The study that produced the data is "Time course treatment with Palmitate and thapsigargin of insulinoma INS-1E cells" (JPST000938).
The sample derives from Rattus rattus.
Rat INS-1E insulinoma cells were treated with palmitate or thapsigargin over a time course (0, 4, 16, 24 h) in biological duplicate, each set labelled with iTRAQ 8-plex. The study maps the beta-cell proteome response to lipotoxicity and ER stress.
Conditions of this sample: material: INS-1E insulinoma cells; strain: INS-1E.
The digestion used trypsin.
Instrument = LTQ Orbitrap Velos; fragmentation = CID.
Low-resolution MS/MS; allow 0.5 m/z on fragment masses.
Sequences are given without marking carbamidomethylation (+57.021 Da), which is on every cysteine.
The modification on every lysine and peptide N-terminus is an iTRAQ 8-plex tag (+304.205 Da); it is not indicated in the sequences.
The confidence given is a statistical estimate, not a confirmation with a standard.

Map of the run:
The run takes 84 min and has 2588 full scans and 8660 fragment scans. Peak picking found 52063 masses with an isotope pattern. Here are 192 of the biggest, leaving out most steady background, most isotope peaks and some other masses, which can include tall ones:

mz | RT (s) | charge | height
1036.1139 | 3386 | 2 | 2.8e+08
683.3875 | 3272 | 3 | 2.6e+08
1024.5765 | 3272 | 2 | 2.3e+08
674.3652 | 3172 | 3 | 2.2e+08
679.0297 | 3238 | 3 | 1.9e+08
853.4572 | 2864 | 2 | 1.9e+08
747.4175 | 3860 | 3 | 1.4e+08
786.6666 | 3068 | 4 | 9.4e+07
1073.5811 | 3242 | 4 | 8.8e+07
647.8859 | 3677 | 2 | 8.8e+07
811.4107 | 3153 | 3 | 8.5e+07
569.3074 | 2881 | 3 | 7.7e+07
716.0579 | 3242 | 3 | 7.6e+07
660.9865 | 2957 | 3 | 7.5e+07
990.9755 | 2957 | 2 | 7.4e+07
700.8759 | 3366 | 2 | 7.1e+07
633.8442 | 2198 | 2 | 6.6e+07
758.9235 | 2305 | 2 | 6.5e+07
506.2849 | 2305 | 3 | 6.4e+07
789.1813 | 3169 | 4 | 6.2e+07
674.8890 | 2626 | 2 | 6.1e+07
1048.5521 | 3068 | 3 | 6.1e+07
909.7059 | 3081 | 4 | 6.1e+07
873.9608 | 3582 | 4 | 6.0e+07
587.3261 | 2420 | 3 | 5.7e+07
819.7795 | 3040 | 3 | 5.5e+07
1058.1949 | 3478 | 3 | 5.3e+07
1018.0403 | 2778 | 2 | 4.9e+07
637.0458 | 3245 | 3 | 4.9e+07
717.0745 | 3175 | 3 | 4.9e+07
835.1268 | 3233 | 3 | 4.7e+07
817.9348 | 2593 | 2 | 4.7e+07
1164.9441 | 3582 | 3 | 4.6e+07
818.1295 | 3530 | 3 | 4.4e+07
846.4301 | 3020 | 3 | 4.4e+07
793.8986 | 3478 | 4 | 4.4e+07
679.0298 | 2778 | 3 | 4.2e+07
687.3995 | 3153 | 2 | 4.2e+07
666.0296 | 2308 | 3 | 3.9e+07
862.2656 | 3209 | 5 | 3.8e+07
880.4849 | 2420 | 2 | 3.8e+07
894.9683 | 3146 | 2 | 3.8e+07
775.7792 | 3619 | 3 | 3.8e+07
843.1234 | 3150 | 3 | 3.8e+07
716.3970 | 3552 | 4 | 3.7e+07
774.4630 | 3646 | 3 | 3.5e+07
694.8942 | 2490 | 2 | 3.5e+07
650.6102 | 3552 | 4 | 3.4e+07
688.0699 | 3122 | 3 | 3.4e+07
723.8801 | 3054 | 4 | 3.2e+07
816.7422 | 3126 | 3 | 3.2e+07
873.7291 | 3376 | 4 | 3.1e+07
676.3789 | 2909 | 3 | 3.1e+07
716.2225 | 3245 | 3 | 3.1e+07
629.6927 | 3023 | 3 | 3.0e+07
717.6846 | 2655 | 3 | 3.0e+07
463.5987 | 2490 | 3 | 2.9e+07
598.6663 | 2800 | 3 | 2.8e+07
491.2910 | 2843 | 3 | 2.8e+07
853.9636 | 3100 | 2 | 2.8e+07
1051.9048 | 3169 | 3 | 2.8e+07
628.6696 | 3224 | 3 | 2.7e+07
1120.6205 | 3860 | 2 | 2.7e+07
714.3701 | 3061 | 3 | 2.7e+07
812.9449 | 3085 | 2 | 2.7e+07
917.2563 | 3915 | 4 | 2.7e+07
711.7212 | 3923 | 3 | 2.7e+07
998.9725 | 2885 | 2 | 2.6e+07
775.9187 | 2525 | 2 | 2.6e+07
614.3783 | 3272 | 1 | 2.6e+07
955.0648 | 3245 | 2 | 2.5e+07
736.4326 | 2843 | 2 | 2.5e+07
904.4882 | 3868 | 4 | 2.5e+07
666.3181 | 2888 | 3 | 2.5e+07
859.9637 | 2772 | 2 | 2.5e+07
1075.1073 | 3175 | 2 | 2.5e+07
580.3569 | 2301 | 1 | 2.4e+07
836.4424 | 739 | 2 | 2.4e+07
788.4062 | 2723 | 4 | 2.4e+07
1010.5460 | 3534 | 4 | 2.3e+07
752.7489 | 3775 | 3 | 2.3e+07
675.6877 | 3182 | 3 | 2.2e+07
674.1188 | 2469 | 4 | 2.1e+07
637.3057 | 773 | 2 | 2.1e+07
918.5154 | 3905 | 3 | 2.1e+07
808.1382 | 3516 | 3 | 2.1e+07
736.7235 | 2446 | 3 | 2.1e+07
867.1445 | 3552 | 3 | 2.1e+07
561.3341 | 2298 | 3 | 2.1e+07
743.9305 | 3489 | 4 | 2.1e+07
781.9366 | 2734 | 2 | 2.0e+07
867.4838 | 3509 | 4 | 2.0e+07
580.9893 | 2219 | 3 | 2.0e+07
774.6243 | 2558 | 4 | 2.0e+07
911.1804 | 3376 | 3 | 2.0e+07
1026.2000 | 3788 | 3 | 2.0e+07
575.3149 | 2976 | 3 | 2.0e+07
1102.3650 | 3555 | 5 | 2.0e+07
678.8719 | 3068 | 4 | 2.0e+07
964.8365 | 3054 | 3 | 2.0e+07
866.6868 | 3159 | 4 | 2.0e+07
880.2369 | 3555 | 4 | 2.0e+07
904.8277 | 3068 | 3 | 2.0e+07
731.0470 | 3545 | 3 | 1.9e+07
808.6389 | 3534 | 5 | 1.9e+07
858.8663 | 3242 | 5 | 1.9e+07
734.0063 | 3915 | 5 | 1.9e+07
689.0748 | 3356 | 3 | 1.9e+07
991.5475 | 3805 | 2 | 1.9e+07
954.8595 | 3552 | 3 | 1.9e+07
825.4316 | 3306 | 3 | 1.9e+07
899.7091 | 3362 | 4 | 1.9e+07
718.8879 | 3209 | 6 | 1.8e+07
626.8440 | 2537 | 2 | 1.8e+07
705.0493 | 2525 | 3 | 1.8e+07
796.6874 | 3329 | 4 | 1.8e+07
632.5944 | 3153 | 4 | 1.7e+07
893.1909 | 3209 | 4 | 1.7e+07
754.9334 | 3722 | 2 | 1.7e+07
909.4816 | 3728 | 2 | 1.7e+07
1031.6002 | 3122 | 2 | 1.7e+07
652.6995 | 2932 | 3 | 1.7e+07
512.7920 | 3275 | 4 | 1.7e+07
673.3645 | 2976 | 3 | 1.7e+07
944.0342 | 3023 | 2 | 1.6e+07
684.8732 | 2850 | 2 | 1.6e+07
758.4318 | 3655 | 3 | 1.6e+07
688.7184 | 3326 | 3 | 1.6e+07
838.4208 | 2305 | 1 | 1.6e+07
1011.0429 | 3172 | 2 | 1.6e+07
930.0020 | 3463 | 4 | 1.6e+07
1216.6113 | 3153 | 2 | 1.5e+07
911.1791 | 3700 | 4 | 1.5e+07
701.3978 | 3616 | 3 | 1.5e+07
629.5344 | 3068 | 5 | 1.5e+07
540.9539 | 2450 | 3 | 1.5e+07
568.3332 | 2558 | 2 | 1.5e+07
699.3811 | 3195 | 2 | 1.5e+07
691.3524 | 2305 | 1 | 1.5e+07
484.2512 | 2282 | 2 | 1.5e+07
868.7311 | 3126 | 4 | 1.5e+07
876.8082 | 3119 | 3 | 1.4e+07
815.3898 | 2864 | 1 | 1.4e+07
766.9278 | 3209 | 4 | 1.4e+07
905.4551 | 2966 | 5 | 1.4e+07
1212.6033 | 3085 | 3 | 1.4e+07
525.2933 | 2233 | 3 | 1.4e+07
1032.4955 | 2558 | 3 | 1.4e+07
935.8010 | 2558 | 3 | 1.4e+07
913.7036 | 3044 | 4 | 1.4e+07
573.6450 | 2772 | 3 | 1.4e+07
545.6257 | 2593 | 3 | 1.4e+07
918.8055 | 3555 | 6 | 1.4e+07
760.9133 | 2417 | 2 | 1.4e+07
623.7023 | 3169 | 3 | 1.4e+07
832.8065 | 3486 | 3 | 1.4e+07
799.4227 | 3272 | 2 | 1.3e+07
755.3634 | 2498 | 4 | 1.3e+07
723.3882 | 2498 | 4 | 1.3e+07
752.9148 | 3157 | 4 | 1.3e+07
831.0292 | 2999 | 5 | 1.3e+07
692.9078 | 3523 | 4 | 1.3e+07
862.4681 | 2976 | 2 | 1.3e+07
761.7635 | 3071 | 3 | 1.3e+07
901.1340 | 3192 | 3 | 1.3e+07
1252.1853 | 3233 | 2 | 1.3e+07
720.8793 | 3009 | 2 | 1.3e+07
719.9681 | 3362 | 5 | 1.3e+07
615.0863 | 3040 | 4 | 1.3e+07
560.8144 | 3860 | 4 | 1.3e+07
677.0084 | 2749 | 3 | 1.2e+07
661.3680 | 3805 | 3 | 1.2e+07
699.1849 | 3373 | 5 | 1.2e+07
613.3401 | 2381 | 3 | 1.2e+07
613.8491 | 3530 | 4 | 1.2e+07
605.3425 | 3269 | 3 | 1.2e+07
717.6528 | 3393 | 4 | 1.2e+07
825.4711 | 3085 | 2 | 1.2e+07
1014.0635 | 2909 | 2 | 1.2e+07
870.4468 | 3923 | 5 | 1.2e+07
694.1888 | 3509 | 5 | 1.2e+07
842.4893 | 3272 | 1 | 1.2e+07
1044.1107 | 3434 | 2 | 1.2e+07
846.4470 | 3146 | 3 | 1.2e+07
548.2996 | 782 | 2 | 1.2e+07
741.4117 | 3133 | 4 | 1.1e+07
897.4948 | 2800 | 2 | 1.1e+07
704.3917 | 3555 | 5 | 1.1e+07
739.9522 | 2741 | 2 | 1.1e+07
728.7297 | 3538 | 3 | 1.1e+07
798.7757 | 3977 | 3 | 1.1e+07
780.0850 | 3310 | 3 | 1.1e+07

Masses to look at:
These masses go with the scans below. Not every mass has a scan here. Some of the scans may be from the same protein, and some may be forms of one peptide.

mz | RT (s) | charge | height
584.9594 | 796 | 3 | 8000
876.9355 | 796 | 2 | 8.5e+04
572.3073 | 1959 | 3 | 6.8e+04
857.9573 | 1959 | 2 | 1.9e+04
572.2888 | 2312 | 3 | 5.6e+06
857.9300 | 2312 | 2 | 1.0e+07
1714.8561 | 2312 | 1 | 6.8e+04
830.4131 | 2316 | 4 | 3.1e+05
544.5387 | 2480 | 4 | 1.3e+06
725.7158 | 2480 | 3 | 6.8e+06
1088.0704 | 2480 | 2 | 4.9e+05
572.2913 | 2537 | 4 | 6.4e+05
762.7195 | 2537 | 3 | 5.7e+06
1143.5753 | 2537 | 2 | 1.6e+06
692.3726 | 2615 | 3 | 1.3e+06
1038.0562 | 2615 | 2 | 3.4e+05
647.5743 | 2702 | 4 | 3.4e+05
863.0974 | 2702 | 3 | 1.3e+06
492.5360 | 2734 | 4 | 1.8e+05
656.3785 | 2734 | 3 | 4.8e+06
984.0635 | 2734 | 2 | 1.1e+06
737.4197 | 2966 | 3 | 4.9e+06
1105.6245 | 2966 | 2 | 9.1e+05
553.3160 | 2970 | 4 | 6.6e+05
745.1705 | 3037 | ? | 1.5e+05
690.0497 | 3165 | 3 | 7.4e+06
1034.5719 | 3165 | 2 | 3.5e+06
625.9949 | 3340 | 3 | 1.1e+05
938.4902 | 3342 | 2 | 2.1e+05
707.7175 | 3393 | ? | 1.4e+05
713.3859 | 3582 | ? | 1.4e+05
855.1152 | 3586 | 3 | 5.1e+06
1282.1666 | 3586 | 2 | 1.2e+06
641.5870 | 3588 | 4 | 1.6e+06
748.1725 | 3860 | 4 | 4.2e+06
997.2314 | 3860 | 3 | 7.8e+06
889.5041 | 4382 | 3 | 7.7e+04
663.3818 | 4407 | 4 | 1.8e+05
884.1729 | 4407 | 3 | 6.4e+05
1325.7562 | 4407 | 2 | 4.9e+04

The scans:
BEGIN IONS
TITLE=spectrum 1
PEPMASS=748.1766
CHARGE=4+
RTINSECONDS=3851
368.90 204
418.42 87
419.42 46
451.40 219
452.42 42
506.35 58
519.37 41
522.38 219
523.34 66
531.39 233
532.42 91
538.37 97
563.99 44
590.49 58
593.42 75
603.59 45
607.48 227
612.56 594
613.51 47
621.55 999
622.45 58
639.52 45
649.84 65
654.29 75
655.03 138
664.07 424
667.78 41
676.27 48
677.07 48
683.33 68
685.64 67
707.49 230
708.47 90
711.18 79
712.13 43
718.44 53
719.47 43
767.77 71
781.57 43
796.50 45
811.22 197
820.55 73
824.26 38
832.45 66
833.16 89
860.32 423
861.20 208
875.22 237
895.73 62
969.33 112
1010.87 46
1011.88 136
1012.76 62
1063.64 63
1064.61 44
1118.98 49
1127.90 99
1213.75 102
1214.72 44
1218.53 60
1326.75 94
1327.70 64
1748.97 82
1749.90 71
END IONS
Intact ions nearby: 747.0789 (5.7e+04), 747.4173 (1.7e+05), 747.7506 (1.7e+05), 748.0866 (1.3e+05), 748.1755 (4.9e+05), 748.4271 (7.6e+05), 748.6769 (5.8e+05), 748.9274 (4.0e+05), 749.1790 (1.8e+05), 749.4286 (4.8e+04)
Putative IDs: {"LLPIDGANDLFFQPPPLTPTSK": "99%"}
Ion assignments: 368.90 [y4++] | 418.42 [b1+] | 451.40 [y1+] | 452.42 [y1+ 13C] | 531.39 [b2+] | 532.42 [b2+ 13C] | 538.37 [y2+] | 607.48 [b9++] | 621.55 [y9++] | 639.52 [y3+] | 664.07 [b10++] | 685.64 [y10++] | 718.44 [y4-H2O+] | 811.22 [b12++] | 820.55 [y5-NH3+] | 832.45 [y12++] | 875.22 [b13++] | 1127.90 [b18++] | 1213.75 [b9+] | 1214.72 [b9+ 13C] | 1326.75 [b10+] | 1327.70 [b10+ 13C] | 1748.97 [b13+] | 1749.90 [b13+ 13C]

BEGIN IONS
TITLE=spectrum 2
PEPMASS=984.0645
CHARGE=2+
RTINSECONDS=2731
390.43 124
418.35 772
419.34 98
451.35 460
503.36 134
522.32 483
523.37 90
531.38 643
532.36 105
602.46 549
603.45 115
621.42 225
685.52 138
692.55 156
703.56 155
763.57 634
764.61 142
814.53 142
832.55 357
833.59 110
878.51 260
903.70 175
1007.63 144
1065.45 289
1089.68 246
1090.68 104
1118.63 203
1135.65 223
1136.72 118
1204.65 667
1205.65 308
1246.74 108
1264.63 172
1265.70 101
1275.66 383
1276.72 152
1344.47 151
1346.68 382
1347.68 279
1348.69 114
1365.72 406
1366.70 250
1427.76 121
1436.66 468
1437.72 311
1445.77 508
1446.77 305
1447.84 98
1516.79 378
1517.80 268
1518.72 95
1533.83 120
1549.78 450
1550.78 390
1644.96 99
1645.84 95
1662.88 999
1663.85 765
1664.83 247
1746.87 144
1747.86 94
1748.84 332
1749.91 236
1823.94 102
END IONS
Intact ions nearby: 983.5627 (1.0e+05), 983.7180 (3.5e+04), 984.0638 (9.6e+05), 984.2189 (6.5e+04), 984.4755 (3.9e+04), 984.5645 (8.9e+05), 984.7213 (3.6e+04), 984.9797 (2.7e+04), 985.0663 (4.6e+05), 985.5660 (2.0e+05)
Putative IDs: {"LLATEQEDAAVAK": "99%"}
Ion assignments: 390.43 [a1+] | 418.35 [b1+] | 419.34 [b1+ 13C] | 451.35 [y1+] | 503.36 [a2+] | 522.32 [y2+] | 523.37 [y2+ 13C] | 531.38 [b2+] | 532.36 [b2+ 13C] | 602.46 [b3+] | 621.42 [y3+] | 685.52 [b4-H2O+] | 692.55 [y4+] | 703.56 [b4+] | 763.57 [y5+] | 764.61 [y5+ 13C] | 814.53 [b5-H2O+] | 832.55 [b5+] | 833.59 [b5+ 13C] | 878.51 [y6+] | 1007.63 [y7+] | 1089.68 [b7+] | 1090.68 [b7+ 13C] | 1118.63 [y8-NH3+] | 1135.65 [y8+] | 1136.72 [y8+ 13C] | 1204.65 [b8+] | 1205.65 [b8+ 13C] | 1246.74 [y9-H2O+] | 1264.63 [y9+] | 1265.70 [y9+ 13C] | 1275.66 [b9+] | 1276.72 [b9+ 13C] | 1346.68 [b10+] | 1365.72 [y10+] | 1366.70 [y10+ 13C] | 1427.76 [b11-H2O+] | 1436.66 [y11+] | 1437.72 [y11+ 13C] | 1445.77 [b11+] | 1446.77 [b11+ 13C] | 1516.79 [b12+] | 1517.80 [b12+ 13C] | 1549.78 [y12+] | 1550.78 [y12+ 13C]

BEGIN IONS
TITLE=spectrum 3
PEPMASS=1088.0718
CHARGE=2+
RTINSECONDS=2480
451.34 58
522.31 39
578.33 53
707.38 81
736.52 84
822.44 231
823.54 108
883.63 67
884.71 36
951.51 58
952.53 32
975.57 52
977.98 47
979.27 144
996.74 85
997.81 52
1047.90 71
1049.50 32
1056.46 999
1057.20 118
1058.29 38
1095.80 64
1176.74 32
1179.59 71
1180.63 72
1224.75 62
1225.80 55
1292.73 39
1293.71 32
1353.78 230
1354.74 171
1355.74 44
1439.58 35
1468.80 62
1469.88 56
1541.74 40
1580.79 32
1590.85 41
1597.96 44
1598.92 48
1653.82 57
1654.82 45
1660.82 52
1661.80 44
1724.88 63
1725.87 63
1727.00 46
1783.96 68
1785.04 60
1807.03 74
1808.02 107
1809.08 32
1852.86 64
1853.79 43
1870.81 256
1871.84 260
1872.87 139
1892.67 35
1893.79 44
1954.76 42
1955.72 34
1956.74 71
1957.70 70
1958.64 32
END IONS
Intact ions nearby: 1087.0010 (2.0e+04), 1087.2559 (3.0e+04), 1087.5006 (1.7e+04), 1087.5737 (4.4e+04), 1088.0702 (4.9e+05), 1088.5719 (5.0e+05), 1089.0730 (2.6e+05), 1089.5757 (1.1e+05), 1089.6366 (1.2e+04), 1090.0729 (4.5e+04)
Putative IDs: {"SGEEDEEVLFKER": "99%"}
Ion assignments: 578.33 [b3+] | 707.38 [b4+] | 736.52 [y3+] | 822.44 [b5+] | 823.54 [b5+ 13C] | 883.63 [y4+] | 884.71 [y4+ 13C] | 951.51 [b6+] | 952.53 [b6+ 13C] | 996.74 [y5+] | 997.81 [y5+ 13C] | 1095.80 [y6+] | 1179.59 [b8+] | 1224.75 [y7+] | 1225.80 [y7+ 13C] | 1292.73 [b9+] | 1293.71 [b9+ 13C] | 1353.78 [y8+] | 1354.74 [y8+ 13C] | 1468.80 [y9+] | 1469.88 [y9+ 13C] | 1580.79 [y10-NH3+] | 1597.96 [y10+] | 1598.92 [y10+ 13C] | 1783.96 [y12+] | 1785.04 [y12+ 13C]

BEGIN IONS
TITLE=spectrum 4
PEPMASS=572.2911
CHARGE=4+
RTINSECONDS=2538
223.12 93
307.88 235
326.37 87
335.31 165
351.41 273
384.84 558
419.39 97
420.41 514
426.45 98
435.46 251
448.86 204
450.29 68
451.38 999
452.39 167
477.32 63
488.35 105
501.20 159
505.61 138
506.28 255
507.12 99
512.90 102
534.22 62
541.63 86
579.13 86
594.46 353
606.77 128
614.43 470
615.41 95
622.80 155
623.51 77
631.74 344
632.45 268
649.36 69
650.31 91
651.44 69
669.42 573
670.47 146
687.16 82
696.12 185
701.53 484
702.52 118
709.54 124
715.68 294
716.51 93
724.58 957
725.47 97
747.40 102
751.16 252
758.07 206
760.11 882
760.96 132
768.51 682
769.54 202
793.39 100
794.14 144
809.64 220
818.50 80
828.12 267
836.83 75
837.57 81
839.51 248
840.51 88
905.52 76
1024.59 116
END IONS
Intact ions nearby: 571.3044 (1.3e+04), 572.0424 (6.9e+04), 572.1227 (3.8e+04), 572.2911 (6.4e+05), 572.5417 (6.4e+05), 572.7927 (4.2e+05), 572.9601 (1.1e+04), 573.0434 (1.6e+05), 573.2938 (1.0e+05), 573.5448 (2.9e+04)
Putative IDs: {"NSYVAGQYDDPASYK": "99%"}
Ion assignments: 307.88 [y2++] | 351.41 [y3++] | 384.84 [b4++] | 419.39 [b1+] | 420.41 [b5++] | 435.46 [y5++] | 451.38 [y1+] | 452.39 [y1+ 13C] | 488.35 [b2-H2O+] | 506.28 [b2+] | 507.12 [b2+ 13C] | 512.90 [b7++] | 594.46 [b8++] | 614.43 [y2+] | 615.41 [y2+ 13C] | 631.74 [y8++] | 669.42 [b3+] | 670.47 [b3+ 13C] | 696.12 [y9++] | 701.53 [y3+] | 702.52 [y3+ 13C] | 709.54 [b10++] | 724.58 [y10++] | 758.07 [b11++] | 760.11 [y11++] | 768.51 [b4+] | 769.54 [b4+ 13C] | 793.39 [b12++] | 809.64 [y12++] | 828.12 [b13-H2O++] | 836.83 [b13++] | 839.51 [b5+] | 840.51 [b5+ 13C] | 1024.59 [b7+]

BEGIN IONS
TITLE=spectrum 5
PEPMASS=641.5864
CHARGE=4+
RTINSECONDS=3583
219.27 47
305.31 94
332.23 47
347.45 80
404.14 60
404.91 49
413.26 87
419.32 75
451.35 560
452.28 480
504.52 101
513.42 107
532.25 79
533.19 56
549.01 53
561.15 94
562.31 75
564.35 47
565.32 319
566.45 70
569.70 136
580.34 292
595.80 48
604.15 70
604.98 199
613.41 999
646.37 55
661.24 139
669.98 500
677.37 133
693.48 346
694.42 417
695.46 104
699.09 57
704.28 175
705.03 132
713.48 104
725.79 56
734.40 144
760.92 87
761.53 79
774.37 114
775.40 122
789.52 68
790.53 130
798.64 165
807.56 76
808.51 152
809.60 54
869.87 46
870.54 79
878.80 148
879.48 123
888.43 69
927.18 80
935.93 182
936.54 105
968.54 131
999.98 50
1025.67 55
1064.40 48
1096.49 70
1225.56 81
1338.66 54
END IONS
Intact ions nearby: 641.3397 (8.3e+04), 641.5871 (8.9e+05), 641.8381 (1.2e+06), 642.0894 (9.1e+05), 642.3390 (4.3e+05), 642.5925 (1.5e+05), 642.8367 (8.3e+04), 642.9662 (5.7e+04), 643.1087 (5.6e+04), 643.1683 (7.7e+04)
Putative IDs: {"FLQDCQELSLW(diox)INEK": "90%"}
Ion assignments: 451.35 [y1+] | 513.42 [y5++] | 565.32 [b2+] | 566.45 [b2+ 13C] | 580.34 [y2+] | 613.41 [y7++ or b7++] | 669.98 [b8++ or y8++] | 677.37 [y3-NH3+] | 693.48 [b3+] | 694.42 [y3+] | 695.46 [y3+ 13C] | 704.28 [b9-H2O++] | 713.48 [b9++] | 734.40 [y9++] | 760.92 [b10-H2O++] | 790.53 [y4-NH3+ or b4-H2O+] | 798.64 [y10++] | 807.56 [y4+] | 808.51 [b4+] | 809.60 [b4+ 13C] | 878.80 [y11++ or b11++] | 935.93 [y12++] | 968.54 [b5+] | 999.98 [y13++] | 1025.67 [y5+] | 1096.49 [b6+] | 1225.56 [b7+] | 1338.66 [b8+]

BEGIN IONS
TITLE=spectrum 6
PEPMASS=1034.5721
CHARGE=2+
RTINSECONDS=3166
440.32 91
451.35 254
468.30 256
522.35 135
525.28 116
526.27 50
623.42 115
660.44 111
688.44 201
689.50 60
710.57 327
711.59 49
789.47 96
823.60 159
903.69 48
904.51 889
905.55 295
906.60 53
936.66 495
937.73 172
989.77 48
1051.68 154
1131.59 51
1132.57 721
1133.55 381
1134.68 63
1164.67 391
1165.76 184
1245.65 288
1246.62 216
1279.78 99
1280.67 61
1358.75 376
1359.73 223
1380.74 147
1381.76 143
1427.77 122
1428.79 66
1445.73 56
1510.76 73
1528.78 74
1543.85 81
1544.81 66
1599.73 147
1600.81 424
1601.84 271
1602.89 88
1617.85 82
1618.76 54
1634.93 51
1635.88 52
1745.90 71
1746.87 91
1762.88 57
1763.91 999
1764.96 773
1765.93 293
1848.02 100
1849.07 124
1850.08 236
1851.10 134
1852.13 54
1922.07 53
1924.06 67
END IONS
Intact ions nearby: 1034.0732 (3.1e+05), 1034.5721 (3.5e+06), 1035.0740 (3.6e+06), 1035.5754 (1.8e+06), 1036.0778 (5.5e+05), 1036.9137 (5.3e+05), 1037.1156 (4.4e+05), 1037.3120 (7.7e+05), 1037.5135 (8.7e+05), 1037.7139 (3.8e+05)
Putative IDs: {"YGYTDIDLLSTAK": "99%"}
Ion assignments: 440.32 [a1+] | 451.35 [y1+] | 468.30 [b1+] | 522.35 [y2+] | 525.28 [b2+] | 623.42 [y3+] | 660.44 [a3+] | 688.44 [b3+] | 689.50 [b3+ 13C] | 710.57 [y4+] | 711.59 [y4+ 13C] | 789.47 [b4+] | 823.60 [y5+] | 904.51 [b5+] | 905.55 [b5+ 13C] | 936.66 [y6+] | 937.73 [y6+ 13C] | 1051.68 [y7+] | 1132.57 [b7+] | 1133.55 [b7+ 13C] | 1164.67 [y8+] | 1165.76 [y8+ 13C] | 1245.65 [b8+] | 1246.62 [b8+ 13C] | 1279.78 [y9+] | 1280.67 [y9+ 13C] | 1358.75 [b9+] | 1359.73 [b9+ 13C] | 1380.74 [y10+] | 1381.76 [y10+ 13C] | 1427.77 [b10-H2O+] | 1445.73 [b10+] | 1528.78 [b11-H2O+] | 1543.85 [y11+] | 1544.81 [y11+ 13C] | 1600.81 [y12+] | 1601.84 [y12+ 13C] | 1617.85 [b12+] | 1618.76 [b12+ 13C]

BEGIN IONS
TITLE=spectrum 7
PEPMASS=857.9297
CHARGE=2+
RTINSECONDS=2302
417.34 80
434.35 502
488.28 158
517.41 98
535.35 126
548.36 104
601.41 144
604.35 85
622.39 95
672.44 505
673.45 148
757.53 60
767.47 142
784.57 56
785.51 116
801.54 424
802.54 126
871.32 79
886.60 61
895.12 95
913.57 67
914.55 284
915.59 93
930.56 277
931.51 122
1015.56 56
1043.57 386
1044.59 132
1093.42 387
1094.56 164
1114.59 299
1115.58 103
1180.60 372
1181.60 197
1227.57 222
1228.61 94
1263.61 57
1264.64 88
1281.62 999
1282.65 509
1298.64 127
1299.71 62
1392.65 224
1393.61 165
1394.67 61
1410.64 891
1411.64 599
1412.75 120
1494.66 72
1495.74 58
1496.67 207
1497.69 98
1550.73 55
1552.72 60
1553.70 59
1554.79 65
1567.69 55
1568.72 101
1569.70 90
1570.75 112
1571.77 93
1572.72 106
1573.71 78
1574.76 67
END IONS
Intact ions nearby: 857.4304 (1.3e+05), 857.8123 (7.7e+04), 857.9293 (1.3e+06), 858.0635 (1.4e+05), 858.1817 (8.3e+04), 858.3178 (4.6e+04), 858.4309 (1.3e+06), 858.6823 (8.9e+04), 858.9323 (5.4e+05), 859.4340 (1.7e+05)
Putative IDs: {"ETSYEEALANQR": "99%"}
Ion assignments: 417.34 [y3+] | 434.35 [b1+] | 488.28 [y4+] | 517.41 [b2-H2O+] | 535.35 [b2+] | 601.41 [y5+] | 604.35 [b3-H2O+] | 622.39 [b3+] | 672.44 [y6+] | 673.45 [y6+ 13C] | 757.53 [a4+] | 767.47 [b4-H2O+] | 784.57 [y7-NH3+] | 785.51 [b4+] | 801.54 [y7+] | 802.54 [y7+ 13C] | 886.60 [a5+] | 913.57 [y8-NH3+] | 914.55 [b5+] | 915.59 [b5+ 13C] | 930.56 [y8+] | 931.51 [y8+ 13C] | 1015.56 [a6+] | 1043.57 [b6+] | 1044.59 [b6+ 13C] | 1093.42 [y9+] | 1094.56 [y9+ 13C] | 1114.59 [b7+] | 1115.58 [b7+ 13C] | 1180.60 [y10+] | 1181.60 [y10+ 13C] | 1227.57 [b8+] | 1228.61 [b8+ 13C] | 1263.61 [y11-H2O+] | 1264.64 [y11-NH3+] | 1281.62 [y11+] | 1282.65 [y11+ 13C] | 1298.64 [b9+] | 1299.71 [b9+ 13C]

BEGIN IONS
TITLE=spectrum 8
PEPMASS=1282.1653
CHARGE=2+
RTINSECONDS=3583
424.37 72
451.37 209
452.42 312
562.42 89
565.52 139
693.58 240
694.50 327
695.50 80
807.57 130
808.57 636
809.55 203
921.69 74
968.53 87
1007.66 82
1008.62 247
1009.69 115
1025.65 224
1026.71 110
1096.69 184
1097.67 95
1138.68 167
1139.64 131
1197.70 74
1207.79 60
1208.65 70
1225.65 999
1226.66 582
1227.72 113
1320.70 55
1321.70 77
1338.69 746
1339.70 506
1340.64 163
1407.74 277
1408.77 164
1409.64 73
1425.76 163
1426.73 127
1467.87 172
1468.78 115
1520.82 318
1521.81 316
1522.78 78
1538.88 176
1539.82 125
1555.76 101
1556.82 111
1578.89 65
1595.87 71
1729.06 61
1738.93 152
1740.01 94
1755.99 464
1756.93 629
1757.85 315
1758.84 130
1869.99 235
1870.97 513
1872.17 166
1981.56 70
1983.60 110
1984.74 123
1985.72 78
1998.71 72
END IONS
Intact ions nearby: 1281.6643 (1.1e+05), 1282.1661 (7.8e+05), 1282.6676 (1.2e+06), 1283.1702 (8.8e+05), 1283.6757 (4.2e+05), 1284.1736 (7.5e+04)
Same neutral mass as scan 5, in a different charge state and at about the same time. The peaks in common include scan 5's b3+, b4+, b5+, b6+, y1+, y3+, y4+ and y5+.
Putative IDs: {"FLQDCQELSLW(diox)INEK": "90%"}
Ion assignments: 424.37 [a1+] | 451.37 [y1+] | 452.42 [b1+] | 562.42 [y2-H2O+] | 565.52 [b2+] | 693.58 [b3+] | 694.50 [y3+] | 695.50 [y3+ 13C] | 807.57 [y4+] | 808.57 [b4+] | 809.55 [b4+ 13C] | 968.53 [b5+] | 1007.66 [y5-H2O+] | 1008.62 [y5-NH3+] | 1009.69 [y5-NH3+ 13C] | 1025.65 [y5+] | 1026.71 [y5+ 13C] | 1096.69 [b6+] | 1097.67 [b6+ 13C] | 1138.68 [y6+] | 1139.64 [y6+ 13C] | 1197.70 [a7+] | 1225.65 [y7+ or b7+] | 1320.70 [b8-H2O+] | 1321.70 [b8-NH3+] | 1338.69 [b8+ or y8+] | 1407.74 [b9-H2O+] | 1425.76 [b9+] | 1426.73 [b9+ 13C] | 1467.87 [y9+] | 1468.78 [y9+ 13C] | 1520.82 [b10-H2O+] | 1521.81 [b10-H2O+ 13C] | 1538.88 [b10+] | 1539.82 [b10+ 13C] | 1578.89 [y10-NH3+] | 1595.87 [y10+] | 1729.06 [a11+] | 1738.93 [b11-H2O+ or y11-NH3+] | 1755.99 [y11+] | 1756.93 [b11+] | 1757.85 [b11+ 13C] | 1869.99 [b12+] | 1870.97 [y12+] | 1872.17 [y12+ 13C]

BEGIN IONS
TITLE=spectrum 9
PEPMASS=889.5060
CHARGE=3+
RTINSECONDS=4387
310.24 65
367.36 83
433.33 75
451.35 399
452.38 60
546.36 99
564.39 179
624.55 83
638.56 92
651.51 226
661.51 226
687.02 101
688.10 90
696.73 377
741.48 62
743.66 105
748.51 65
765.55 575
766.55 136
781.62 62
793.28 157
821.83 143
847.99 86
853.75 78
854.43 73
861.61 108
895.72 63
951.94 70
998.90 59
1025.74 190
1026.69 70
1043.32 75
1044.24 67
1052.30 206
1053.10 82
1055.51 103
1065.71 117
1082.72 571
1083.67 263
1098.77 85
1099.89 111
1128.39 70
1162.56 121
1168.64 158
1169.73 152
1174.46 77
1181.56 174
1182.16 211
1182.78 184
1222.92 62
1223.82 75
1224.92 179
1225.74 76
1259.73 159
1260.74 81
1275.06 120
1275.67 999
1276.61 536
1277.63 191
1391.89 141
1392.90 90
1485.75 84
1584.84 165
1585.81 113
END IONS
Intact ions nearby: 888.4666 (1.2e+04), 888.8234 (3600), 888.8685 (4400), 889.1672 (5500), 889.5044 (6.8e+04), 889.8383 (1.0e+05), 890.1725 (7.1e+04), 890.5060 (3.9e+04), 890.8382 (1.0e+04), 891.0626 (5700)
Putative IDs: {"QLDP(ox)LCDIPLVGFINSLK": "65%"}
Ion assignments: 451.35 [y1+] | 452.38 [y1+ 13C] | 546.36 [b2+] | 564.39 [y2+] | 638.56 [b8++] | 651.51 [y3+] | 661.51 [b3+] | 687.02 [b9++] | 696.73 [y10++] | 743.66 [b10++] | 748.51 [y4-NH3+] | 765.55 [y4+] | 766.55 [y4+ 13C] | 793.28 [b11++] | 821.83 [b12++] | 861.61 [y5-NH3+] | 1025.74 [y6+] | 1026.69 [y6+ 13C] | 1043.32 [b16-H2O++] | 1052.30 [b16++ or y16-H2O++] | 1065.71 [y7-NH3+] | 1082.72 [y7+] | 1083.67 [y7+ 13C] | 1099.89 [b17-H2O++] | 1162.56 [b7+] | 1275.67 [b8+] | 1276.61 [b8+ 13C] | 1391.89 [y10+] | 1392.90 [y10+ 13C] | 1485.75 [b10+] | 1584.84 [b11+] | 1585.81 [b11+ 13C]

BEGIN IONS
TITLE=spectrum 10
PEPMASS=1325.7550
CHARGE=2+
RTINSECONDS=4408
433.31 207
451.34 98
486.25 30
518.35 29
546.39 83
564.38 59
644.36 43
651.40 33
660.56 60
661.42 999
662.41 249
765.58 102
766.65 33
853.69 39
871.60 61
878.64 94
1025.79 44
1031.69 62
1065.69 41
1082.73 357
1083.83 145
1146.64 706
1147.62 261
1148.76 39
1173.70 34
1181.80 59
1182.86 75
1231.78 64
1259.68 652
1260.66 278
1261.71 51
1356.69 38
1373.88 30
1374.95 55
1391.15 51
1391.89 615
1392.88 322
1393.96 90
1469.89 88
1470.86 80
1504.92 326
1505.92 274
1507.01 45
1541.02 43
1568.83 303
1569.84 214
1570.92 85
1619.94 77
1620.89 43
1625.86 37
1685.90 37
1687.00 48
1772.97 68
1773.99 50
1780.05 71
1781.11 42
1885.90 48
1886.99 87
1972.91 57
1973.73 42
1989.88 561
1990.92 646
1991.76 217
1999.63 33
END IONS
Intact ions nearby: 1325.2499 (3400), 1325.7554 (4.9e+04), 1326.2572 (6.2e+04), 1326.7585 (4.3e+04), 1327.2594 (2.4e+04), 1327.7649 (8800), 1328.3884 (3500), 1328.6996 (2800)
Putative IDs: {"QLDPLCDIPLVGFINSLK": "99%"}
Ion assignments: 433.31 [b1+] | 451.34 [y1+] | 518.35 [a2+] | 546.39 [b2+] | 564.38 [y2+] | 644.36 [b3-NH3+] | 651.40 [y3+] | 661.42 [b3+] | 662.41 [b3+ 13C] | 765.58 [y4+] | 766.65 [y4+ 13C] | 853.69 [b5-H2O+] | 871.60 [b5+] | 878.64 [y5+] | 1025.79 [y6+] | 1031.69 [b6+] | 1065.69 [y7-NH3+] | 1082.73 [y7+] | 1083.83 [y7+ 13C] | 1146.64 [b7+] | 1147.62 [b7+ 13C] | 1181.80 [y8+] | 1231.78 [a8+] | 1259.68 [b8+] | 1260.66 [b8+ 13C] | 1356.69 [b9+] | 1373.88 [y10-H2O+] | 1374.95 [y10-NH3+] | 1391.89 [y10+] | 1392.88 [y10+ 13C] | 1469.89 [b10+] | 1470.86 [b10+ 13C] | 1504.92 [y11+] | 1505.92 [y11+ 13C] | 1568.83 [b11+] | 1569.84 [b11+ 13C] | 1619.94 [y12+] | 1620.89 [y12+ 13C] | 1625.86 [b12+] | 1772.97 [b13+] | 1773.99 [b13+ 13C] | 1780.05 [y13+] | 1781.11 [y13+ 13C]

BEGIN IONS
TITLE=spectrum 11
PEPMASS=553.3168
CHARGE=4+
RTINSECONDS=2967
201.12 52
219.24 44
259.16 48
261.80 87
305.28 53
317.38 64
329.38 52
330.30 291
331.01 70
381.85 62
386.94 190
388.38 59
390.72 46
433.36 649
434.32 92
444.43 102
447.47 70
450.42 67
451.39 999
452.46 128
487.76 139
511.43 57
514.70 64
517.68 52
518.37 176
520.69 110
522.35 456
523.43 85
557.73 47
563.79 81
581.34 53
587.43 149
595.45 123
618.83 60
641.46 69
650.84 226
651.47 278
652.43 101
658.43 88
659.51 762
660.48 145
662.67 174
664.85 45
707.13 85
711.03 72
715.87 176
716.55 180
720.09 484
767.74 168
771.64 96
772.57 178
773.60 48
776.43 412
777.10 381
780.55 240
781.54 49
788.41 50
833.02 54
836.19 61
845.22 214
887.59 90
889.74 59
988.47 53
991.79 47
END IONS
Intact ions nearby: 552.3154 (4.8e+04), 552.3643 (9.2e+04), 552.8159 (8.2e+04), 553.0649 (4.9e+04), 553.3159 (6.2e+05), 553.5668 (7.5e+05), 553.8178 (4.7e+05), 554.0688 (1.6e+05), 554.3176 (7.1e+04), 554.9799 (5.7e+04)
Putative IDs: {"QLLLDSQSQLEEAK": "99%"}
Ion assignments: 261.80 [y2++] | 330.30 [b3++] | 386.94 [b4++] | 433.36 [b1+] | 447.47 [y5++] | 451.39 [y1+] | 452.46 [y1+ 13C] | 511.43 [y6++] | 518.37 [a2+] | 522.35 [y2+] | 523.43 [y2+ 13C] | 595.45 [b8++] | 618.83 [y8++] | 641.46 [b3-H2O+] | 651.47 [y3+] | 652.43 [y3+ 13C] | 659.51 [b3+ or b9++] | 662.67 [y9++] | 707.13 [b10-H2O++] | 715.87 [b10++] | 720.09 [y10++] | 771.64 [b11-H2O++] | 772.57 [b4+] | 773.60 [b4+ 13C] | 776.43 [y11++] | 780.55 [y4+] | 781.54 [y4+ 13C] | 833.02 [y12++] | 845.22 [b12++] | 887.59 [b5+] | 889.74 [y13++]

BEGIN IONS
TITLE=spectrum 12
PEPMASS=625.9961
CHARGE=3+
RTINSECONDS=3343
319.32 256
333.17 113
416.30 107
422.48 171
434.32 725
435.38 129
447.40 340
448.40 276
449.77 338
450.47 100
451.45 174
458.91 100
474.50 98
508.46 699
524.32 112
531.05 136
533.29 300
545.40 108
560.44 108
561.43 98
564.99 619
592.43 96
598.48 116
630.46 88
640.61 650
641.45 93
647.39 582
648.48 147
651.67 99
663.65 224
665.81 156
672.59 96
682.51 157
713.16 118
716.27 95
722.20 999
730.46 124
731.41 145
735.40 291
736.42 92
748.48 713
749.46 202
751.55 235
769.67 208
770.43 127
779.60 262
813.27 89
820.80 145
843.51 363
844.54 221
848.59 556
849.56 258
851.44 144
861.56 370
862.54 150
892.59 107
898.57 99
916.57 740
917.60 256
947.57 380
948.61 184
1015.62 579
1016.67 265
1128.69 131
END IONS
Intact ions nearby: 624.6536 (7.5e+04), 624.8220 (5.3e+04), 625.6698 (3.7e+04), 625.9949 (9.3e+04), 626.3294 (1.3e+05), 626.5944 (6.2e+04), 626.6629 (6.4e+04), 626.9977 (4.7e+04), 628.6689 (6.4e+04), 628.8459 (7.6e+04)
Putative IDs: {"ETFSFVLTNVDGSR": "99%"}
Ion assignments: 319.32 [y3+] | 416.30 [y4-H2O+] | 434.32 [y4+ or b1+] | 533.29 [y5+] | 564.99 [b7++] | 647.39 [y6+] | 648.48 [y6+ 13C] | 672.59 [b9++] | 682.51 [b3+] | 713.16 [b10-H2O++ or y13-H2O++] | 722.20 [y13++ or b10++] | 731.41 [y7-NH3+] | 748.48 [y7+] | 749.46 [y7+ 13C] | 779.60 [b11++] | 851.44 [b13++] | 861.56 [y8+] | 862.54 [y8+ 13C] | 898.57 [b5-H2O+] | 916.57 [b5+] | 917.60 [b5+ 13C] | 1015.62 [b6+] | 1016.67 [b6+ 13C] | 1128.69 [b7+]

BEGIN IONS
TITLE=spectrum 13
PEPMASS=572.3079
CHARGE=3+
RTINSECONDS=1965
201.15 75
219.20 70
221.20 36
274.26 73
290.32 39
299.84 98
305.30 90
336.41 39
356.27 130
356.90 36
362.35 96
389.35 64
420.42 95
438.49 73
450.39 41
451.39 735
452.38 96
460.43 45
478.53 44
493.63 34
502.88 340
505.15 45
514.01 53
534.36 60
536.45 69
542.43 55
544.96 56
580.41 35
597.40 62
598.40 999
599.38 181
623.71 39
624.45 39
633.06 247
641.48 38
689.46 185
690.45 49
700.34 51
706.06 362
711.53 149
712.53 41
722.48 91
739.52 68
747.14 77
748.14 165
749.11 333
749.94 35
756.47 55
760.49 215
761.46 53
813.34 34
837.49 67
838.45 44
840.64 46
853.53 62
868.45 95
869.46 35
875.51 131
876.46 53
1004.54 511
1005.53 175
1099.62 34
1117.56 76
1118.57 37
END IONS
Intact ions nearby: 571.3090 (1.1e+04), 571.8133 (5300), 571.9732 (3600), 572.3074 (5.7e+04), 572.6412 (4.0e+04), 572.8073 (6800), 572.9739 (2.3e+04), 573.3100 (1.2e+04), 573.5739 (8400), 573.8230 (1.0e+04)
Putative IDs: {"GPTEADELM(ox)K": "99%"}
Ion assignments: 299.84 [y2++] | 356.27 [y3++] | 362.35 [b1+] | 451.39 [y1+] | 452.38 [y1+ 13C] | 478.53 [y5++] | 502.88 [b7++] | 514.01 [y6++] | 542.43 [b3-H2O+] | 580.41 [y2-H2O+] | 598.40 [y2+] | 599.38 [y2+ 13C] | 633.06 [b9++] | 689.46 [b4+] | 690.45 [b4+ 13C] | 711.53 [y3+] | 712.53 [y3+ 13C] | 760.49 [b5+] | 761.46 [b5+ 13C] | 840.64 [y4+] | 875.51 [b6+] | 876.46 [b6+ 13C] | 1004.54 [b7+] | 1005.53 [b7+ 13C] | 1099.62 [b8-H2O+] | 1117.56 [b8+] | 1118.57 [b8+ 13C]

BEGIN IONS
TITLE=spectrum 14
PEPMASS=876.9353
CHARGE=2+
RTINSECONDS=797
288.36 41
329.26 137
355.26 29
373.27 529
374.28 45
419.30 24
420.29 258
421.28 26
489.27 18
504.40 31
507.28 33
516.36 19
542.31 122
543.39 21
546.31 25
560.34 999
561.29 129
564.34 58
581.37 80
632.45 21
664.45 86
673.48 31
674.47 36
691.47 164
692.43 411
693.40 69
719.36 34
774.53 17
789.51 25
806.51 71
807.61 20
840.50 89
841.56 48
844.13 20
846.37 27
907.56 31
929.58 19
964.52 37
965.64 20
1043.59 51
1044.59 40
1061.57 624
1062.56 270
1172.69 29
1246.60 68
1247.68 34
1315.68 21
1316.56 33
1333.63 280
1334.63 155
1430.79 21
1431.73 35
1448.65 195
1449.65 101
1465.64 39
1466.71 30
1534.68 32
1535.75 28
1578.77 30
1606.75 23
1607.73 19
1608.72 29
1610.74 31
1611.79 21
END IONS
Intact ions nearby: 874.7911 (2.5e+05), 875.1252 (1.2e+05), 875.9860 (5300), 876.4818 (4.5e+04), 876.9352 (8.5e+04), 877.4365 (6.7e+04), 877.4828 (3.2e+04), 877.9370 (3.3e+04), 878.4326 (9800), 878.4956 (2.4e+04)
Putative IDs: {"DSGQPGTSSSQELR": "99%"}
Ion assignments: 288.36 [y2+] | 420.29 [b1+] | 421.28 [b1+ 13C] | 489.27 [b2-H2O+] | 507.28 [b2+] | 546.31 [b3-H2O+] | 564.34 [b3+] | 632.45 [y5+] | 664.45 [a4+] | 674.47 [b4-H2O+] | 692.43 [b4+] | 693.40 [b4+ 13C] | 719.36 [y6+] | 806.51 [y7+] | 807.61 [y7+ 13C] | 846.37 [b6+] | 907.56 [y8+] | 929.58 [b7-H2O+] | 964.52 [y9+] | 965.64 [y9+ 13C] | 1043.59 [y10-H2O+] | 1061.57 [y10+] | 1062.56 [y10+ 13C] | 1172.69 [y11-NH3+] | 1246.60 [y12+] | 1247.68 [y12+ 13C] | 1315.68 [y13-H2O+] | 1316.56 [y13-NH3+] | 1333.63 [y13+] | 1334.63 [y13+ 13C] | 1448.65 [b12-NH3+] | 1449.65 [b12-NH3+ 13C] | 1465.64 [b12+] | 1466.71 [b12+ 13C] | 1578.77 [b13+]

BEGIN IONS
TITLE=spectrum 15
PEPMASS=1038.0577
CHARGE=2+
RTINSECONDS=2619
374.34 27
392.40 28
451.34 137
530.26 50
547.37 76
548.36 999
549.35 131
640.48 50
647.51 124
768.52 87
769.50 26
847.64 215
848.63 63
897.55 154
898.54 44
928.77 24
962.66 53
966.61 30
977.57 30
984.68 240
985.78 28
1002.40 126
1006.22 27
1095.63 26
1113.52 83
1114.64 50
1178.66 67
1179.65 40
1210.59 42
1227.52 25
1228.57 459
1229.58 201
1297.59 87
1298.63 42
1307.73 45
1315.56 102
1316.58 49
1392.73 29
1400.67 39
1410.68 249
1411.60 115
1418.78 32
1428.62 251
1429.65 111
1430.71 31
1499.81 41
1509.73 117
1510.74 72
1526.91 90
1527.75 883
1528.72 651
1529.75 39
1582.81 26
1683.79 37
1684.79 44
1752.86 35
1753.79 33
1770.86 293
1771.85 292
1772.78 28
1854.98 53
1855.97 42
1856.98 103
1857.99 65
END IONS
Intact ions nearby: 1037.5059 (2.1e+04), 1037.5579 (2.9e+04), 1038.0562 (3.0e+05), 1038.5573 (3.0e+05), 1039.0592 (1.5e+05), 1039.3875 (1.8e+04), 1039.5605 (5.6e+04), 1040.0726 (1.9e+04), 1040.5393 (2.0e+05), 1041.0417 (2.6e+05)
Putative IDs: {"STFQESEDSIVPK": "99%"}
Ion assignments: 392.40 [b1+] | 451.34 [y1+] | 530.26 [y2-H2O+] | 548.36 [y2+] | 549.35 [y2+ 13C] | 640.48 [b3+] | 647.51 [y3+] | 768.52 [b4+] | 769.50 [b4+ 13C] | 847.64 [y5+] | 848.63 [y5+ 13C] | 897.55 [b5+] | 898.54 [b5+ 13C] | 962.66 [y6+] | 966.61 [b6-H2O+] | 984.68 [b6+] | 985.78 [b6+ 13C] | 1095.63 [b7-H2O+] | 1113.52 [b7+] | 1114.64 [b7+ 13C] | 1178.66 [y8+] | 1179.65 [y8+ 13C] | 1210.59 [b8-H2O+] | 1228.57 [b8+] | 1229.58 [b8+ 13C] | 1297.59 [b9-H2O+] | 1307.73 [y9+] | 1315.56 [b9+] | 1316.58 [b9+ 13C] | 1400.67 [a10+] | 1410.68 [b10-H2O+] | 1411.60 [b10-H2O+ 13C] | 1418.78 [y10-NH3+] | 1428.62 [b10+] | 1429.65 [b10+ 13C] | 1499.81 [a11+] | 1509.73 [b11-H2O+] | 1527.75 [b11+] | 1528.72 [b11+ 13C] | 1582.81 [y11+] | 1683.79 [y12+] | 1684.79 [y12+ 13C]

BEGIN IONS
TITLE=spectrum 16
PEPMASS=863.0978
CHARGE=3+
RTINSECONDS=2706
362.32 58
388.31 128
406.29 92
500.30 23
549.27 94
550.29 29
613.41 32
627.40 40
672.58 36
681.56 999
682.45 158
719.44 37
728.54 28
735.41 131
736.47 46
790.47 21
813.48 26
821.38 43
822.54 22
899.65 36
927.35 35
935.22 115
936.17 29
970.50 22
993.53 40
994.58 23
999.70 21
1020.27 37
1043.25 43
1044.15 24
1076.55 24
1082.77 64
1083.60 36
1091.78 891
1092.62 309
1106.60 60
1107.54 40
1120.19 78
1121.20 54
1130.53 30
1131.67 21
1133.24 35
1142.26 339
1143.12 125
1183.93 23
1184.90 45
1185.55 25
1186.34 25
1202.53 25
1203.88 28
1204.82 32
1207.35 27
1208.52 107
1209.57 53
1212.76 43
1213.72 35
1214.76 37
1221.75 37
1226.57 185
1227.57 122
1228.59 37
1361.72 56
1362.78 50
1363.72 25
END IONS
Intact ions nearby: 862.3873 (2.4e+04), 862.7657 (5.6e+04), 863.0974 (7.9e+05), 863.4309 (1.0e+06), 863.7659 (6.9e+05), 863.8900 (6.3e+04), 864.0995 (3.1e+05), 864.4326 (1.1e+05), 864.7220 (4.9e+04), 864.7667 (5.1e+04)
Putative IDs: {"TPSEASFSDVRLEEGESSSLR": "99%"}
Ion assignments: 406.29 [b1+] | 549.27 [y5+] | 550.29 [y5+ 13C] | 681.56 [y12++] | 719.44 [b4+] | 735.41 [y7+] | 736.47 [y7+ 13C] | 790.47 [b5+] | 899.65 [y16++] | 935.22 [y17++] | 993.53 [y9+] | 994.58 [y9+ 13C] | 999.70 [y18++] | 1043.25 [y19++] | 1091.78 [y20++] | 1106.60 [y10+] | 1107.54 [y10+ 13C] | 1208.52 [b9-H2O+] | 1209.57 [b9-H2O+ 13C] | 1226.57 [b9+] | 1227.57 [b9+ 13C] | 1361.72 [y12+] | 1362.78 [y12+ 13C]

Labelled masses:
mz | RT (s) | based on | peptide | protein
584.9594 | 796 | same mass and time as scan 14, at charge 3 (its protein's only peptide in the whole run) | DSGQPGTSSSQELR | Lrig1 (rests on one peptide)
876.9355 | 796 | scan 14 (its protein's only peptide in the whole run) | DSGQPGTSSSQELR | Lrig1 (rests on one peptide)
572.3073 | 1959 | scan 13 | GPTEADELM(ox)K | G6pdx
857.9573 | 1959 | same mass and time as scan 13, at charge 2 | GPTEADELM(ox)K | G6pdx
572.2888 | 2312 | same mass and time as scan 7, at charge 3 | ETSYEEALANQR | Rrbp1
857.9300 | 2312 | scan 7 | ETSYEEALANQR | Rrbp1
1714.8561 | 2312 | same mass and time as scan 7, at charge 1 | ETSYEEALANQR | Rrbp1
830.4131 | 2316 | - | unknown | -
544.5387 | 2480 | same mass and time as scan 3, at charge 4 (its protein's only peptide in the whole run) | SGEEDEEVLFKER | Ranbp2 (rests on one peptide)
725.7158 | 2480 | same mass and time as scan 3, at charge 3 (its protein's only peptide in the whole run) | SGEEDEEVLFKER | Ranbp2 (rests on one peptide)
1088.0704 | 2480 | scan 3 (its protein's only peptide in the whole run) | SGEEDEEVLFKER | Ranbp2 (rests on one peptide)
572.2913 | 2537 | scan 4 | NSYVAGQYDDPASYK | G6pdx
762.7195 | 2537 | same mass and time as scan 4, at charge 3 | NSYVAGQYDDPASYK | G6pdx
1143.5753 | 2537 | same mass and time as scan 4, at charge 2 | NSYVAGQYDDPASYK | G6pdx
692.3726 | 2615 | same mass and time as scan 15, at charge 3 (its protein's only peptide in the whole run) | STFQESEDSIVPK | Sphkap (rests on one peptide)
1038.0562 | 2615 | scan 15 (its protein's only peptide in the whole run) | STFQESEDSIVPK | Sphkap (rests on one peptide)
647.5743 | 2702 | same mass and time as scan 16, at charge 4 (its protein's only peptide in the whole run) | TPSEASFSDVRLEEGESSSLR | Cog3 (rests on one peptide)
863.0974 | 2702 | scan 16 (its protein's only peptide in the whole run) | TPSEASFSDVRLEEGESSSLR | Cog3 (rests on one peptide)
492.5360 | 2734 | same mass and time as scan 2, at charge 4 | LLATEQEDAAVAK | Rrbp1
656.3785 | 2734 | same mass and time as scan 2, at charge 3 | LLATEQEDAAVAK | Rrbp1
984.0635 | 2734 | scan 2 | LLATEQEDAAVAK | Rrbp1
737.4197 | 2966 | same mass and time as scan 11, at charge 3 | QLLLDSQSQLEEAK | Rrbp1
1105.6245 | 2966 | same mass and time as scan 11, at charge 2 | QLLLDSQSQLEEAK | Rrbp1
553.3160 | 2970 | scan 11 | QLLLDSQSQLEEAK | Rrbp1
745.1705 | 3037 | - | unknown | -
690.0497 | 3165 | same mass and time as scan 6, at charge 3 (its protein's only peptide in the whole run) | YGYTDIDLLSTAK | Tab1 (rests on one peptide)
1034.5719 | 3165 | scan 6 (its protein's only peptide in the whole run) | YGYTDIDLLSTAK | Tab1 (rests on one peptide)
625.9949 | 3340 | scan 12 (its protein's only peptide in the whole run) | ETFSFVLTNVDGSR | Dennd2d (rests on one peptide)
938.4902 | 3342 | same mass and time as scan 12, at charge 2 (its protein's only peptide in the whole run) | ETFSFVLTNVDGSR | Dennd2d (rests on one peptide)
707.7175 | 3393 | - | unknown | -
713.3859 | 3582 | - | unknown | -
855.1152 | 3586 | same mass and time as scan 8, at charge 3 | FLQDCQELSLW(diox)INEK | Sptbn1
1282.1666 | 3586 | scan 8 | FLQDCQELSLW(diox)INEK | Sptbn1
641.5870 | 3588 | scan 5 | FLQDCQELSLW(diox)INEK | Sptbn1
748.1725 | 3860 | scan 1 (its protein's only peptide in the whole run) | LLPIDGANDLFFQPPPLTPTSK | Oga (rests on one peptide)
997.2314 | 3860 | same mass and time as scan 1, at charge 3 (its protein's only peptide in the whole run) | LLPIDGANDLFFQPPPLTPTSK | Oga (rests on one peptide)
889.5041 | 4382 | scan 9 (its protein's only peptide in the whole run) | QLDP(ox)LCDIPLVGFINSLK (uncertain) | Rrp9, if the peptide is right (rests on one peptide)
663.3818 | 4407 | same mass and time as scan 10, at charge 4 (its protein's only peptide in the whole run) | QLDPLCDIPLVGFINSLK | Rrp9 (rests on one peptide)
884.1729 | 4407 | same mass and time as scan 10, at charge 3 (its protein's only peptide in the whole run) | QLDPLCDIPLVGFINSLK | Rrp9 (rests on one peptide)
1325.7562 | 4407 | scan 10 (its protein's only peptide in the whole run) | QLDPLCDIPLVGFINSLK | Rrp9 (rests on one peptide)

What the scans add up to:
- Scans 2, 7 and 11: 3 peptides of Ribosome-binding protein 1 (Rrbp1, F1M853, Rattus norvegicus). These scans cover residues 35-46, 758-770 and 1275-1288 of its 1453 residues.
- Scans 4 and 13: 2 peptides of Glucose-6-phosphate 1-dehydrogenase (G6pdx, P05370, Rattus norvegicus). These scans cover residues 105-119 and 488-497 of its 515 residues.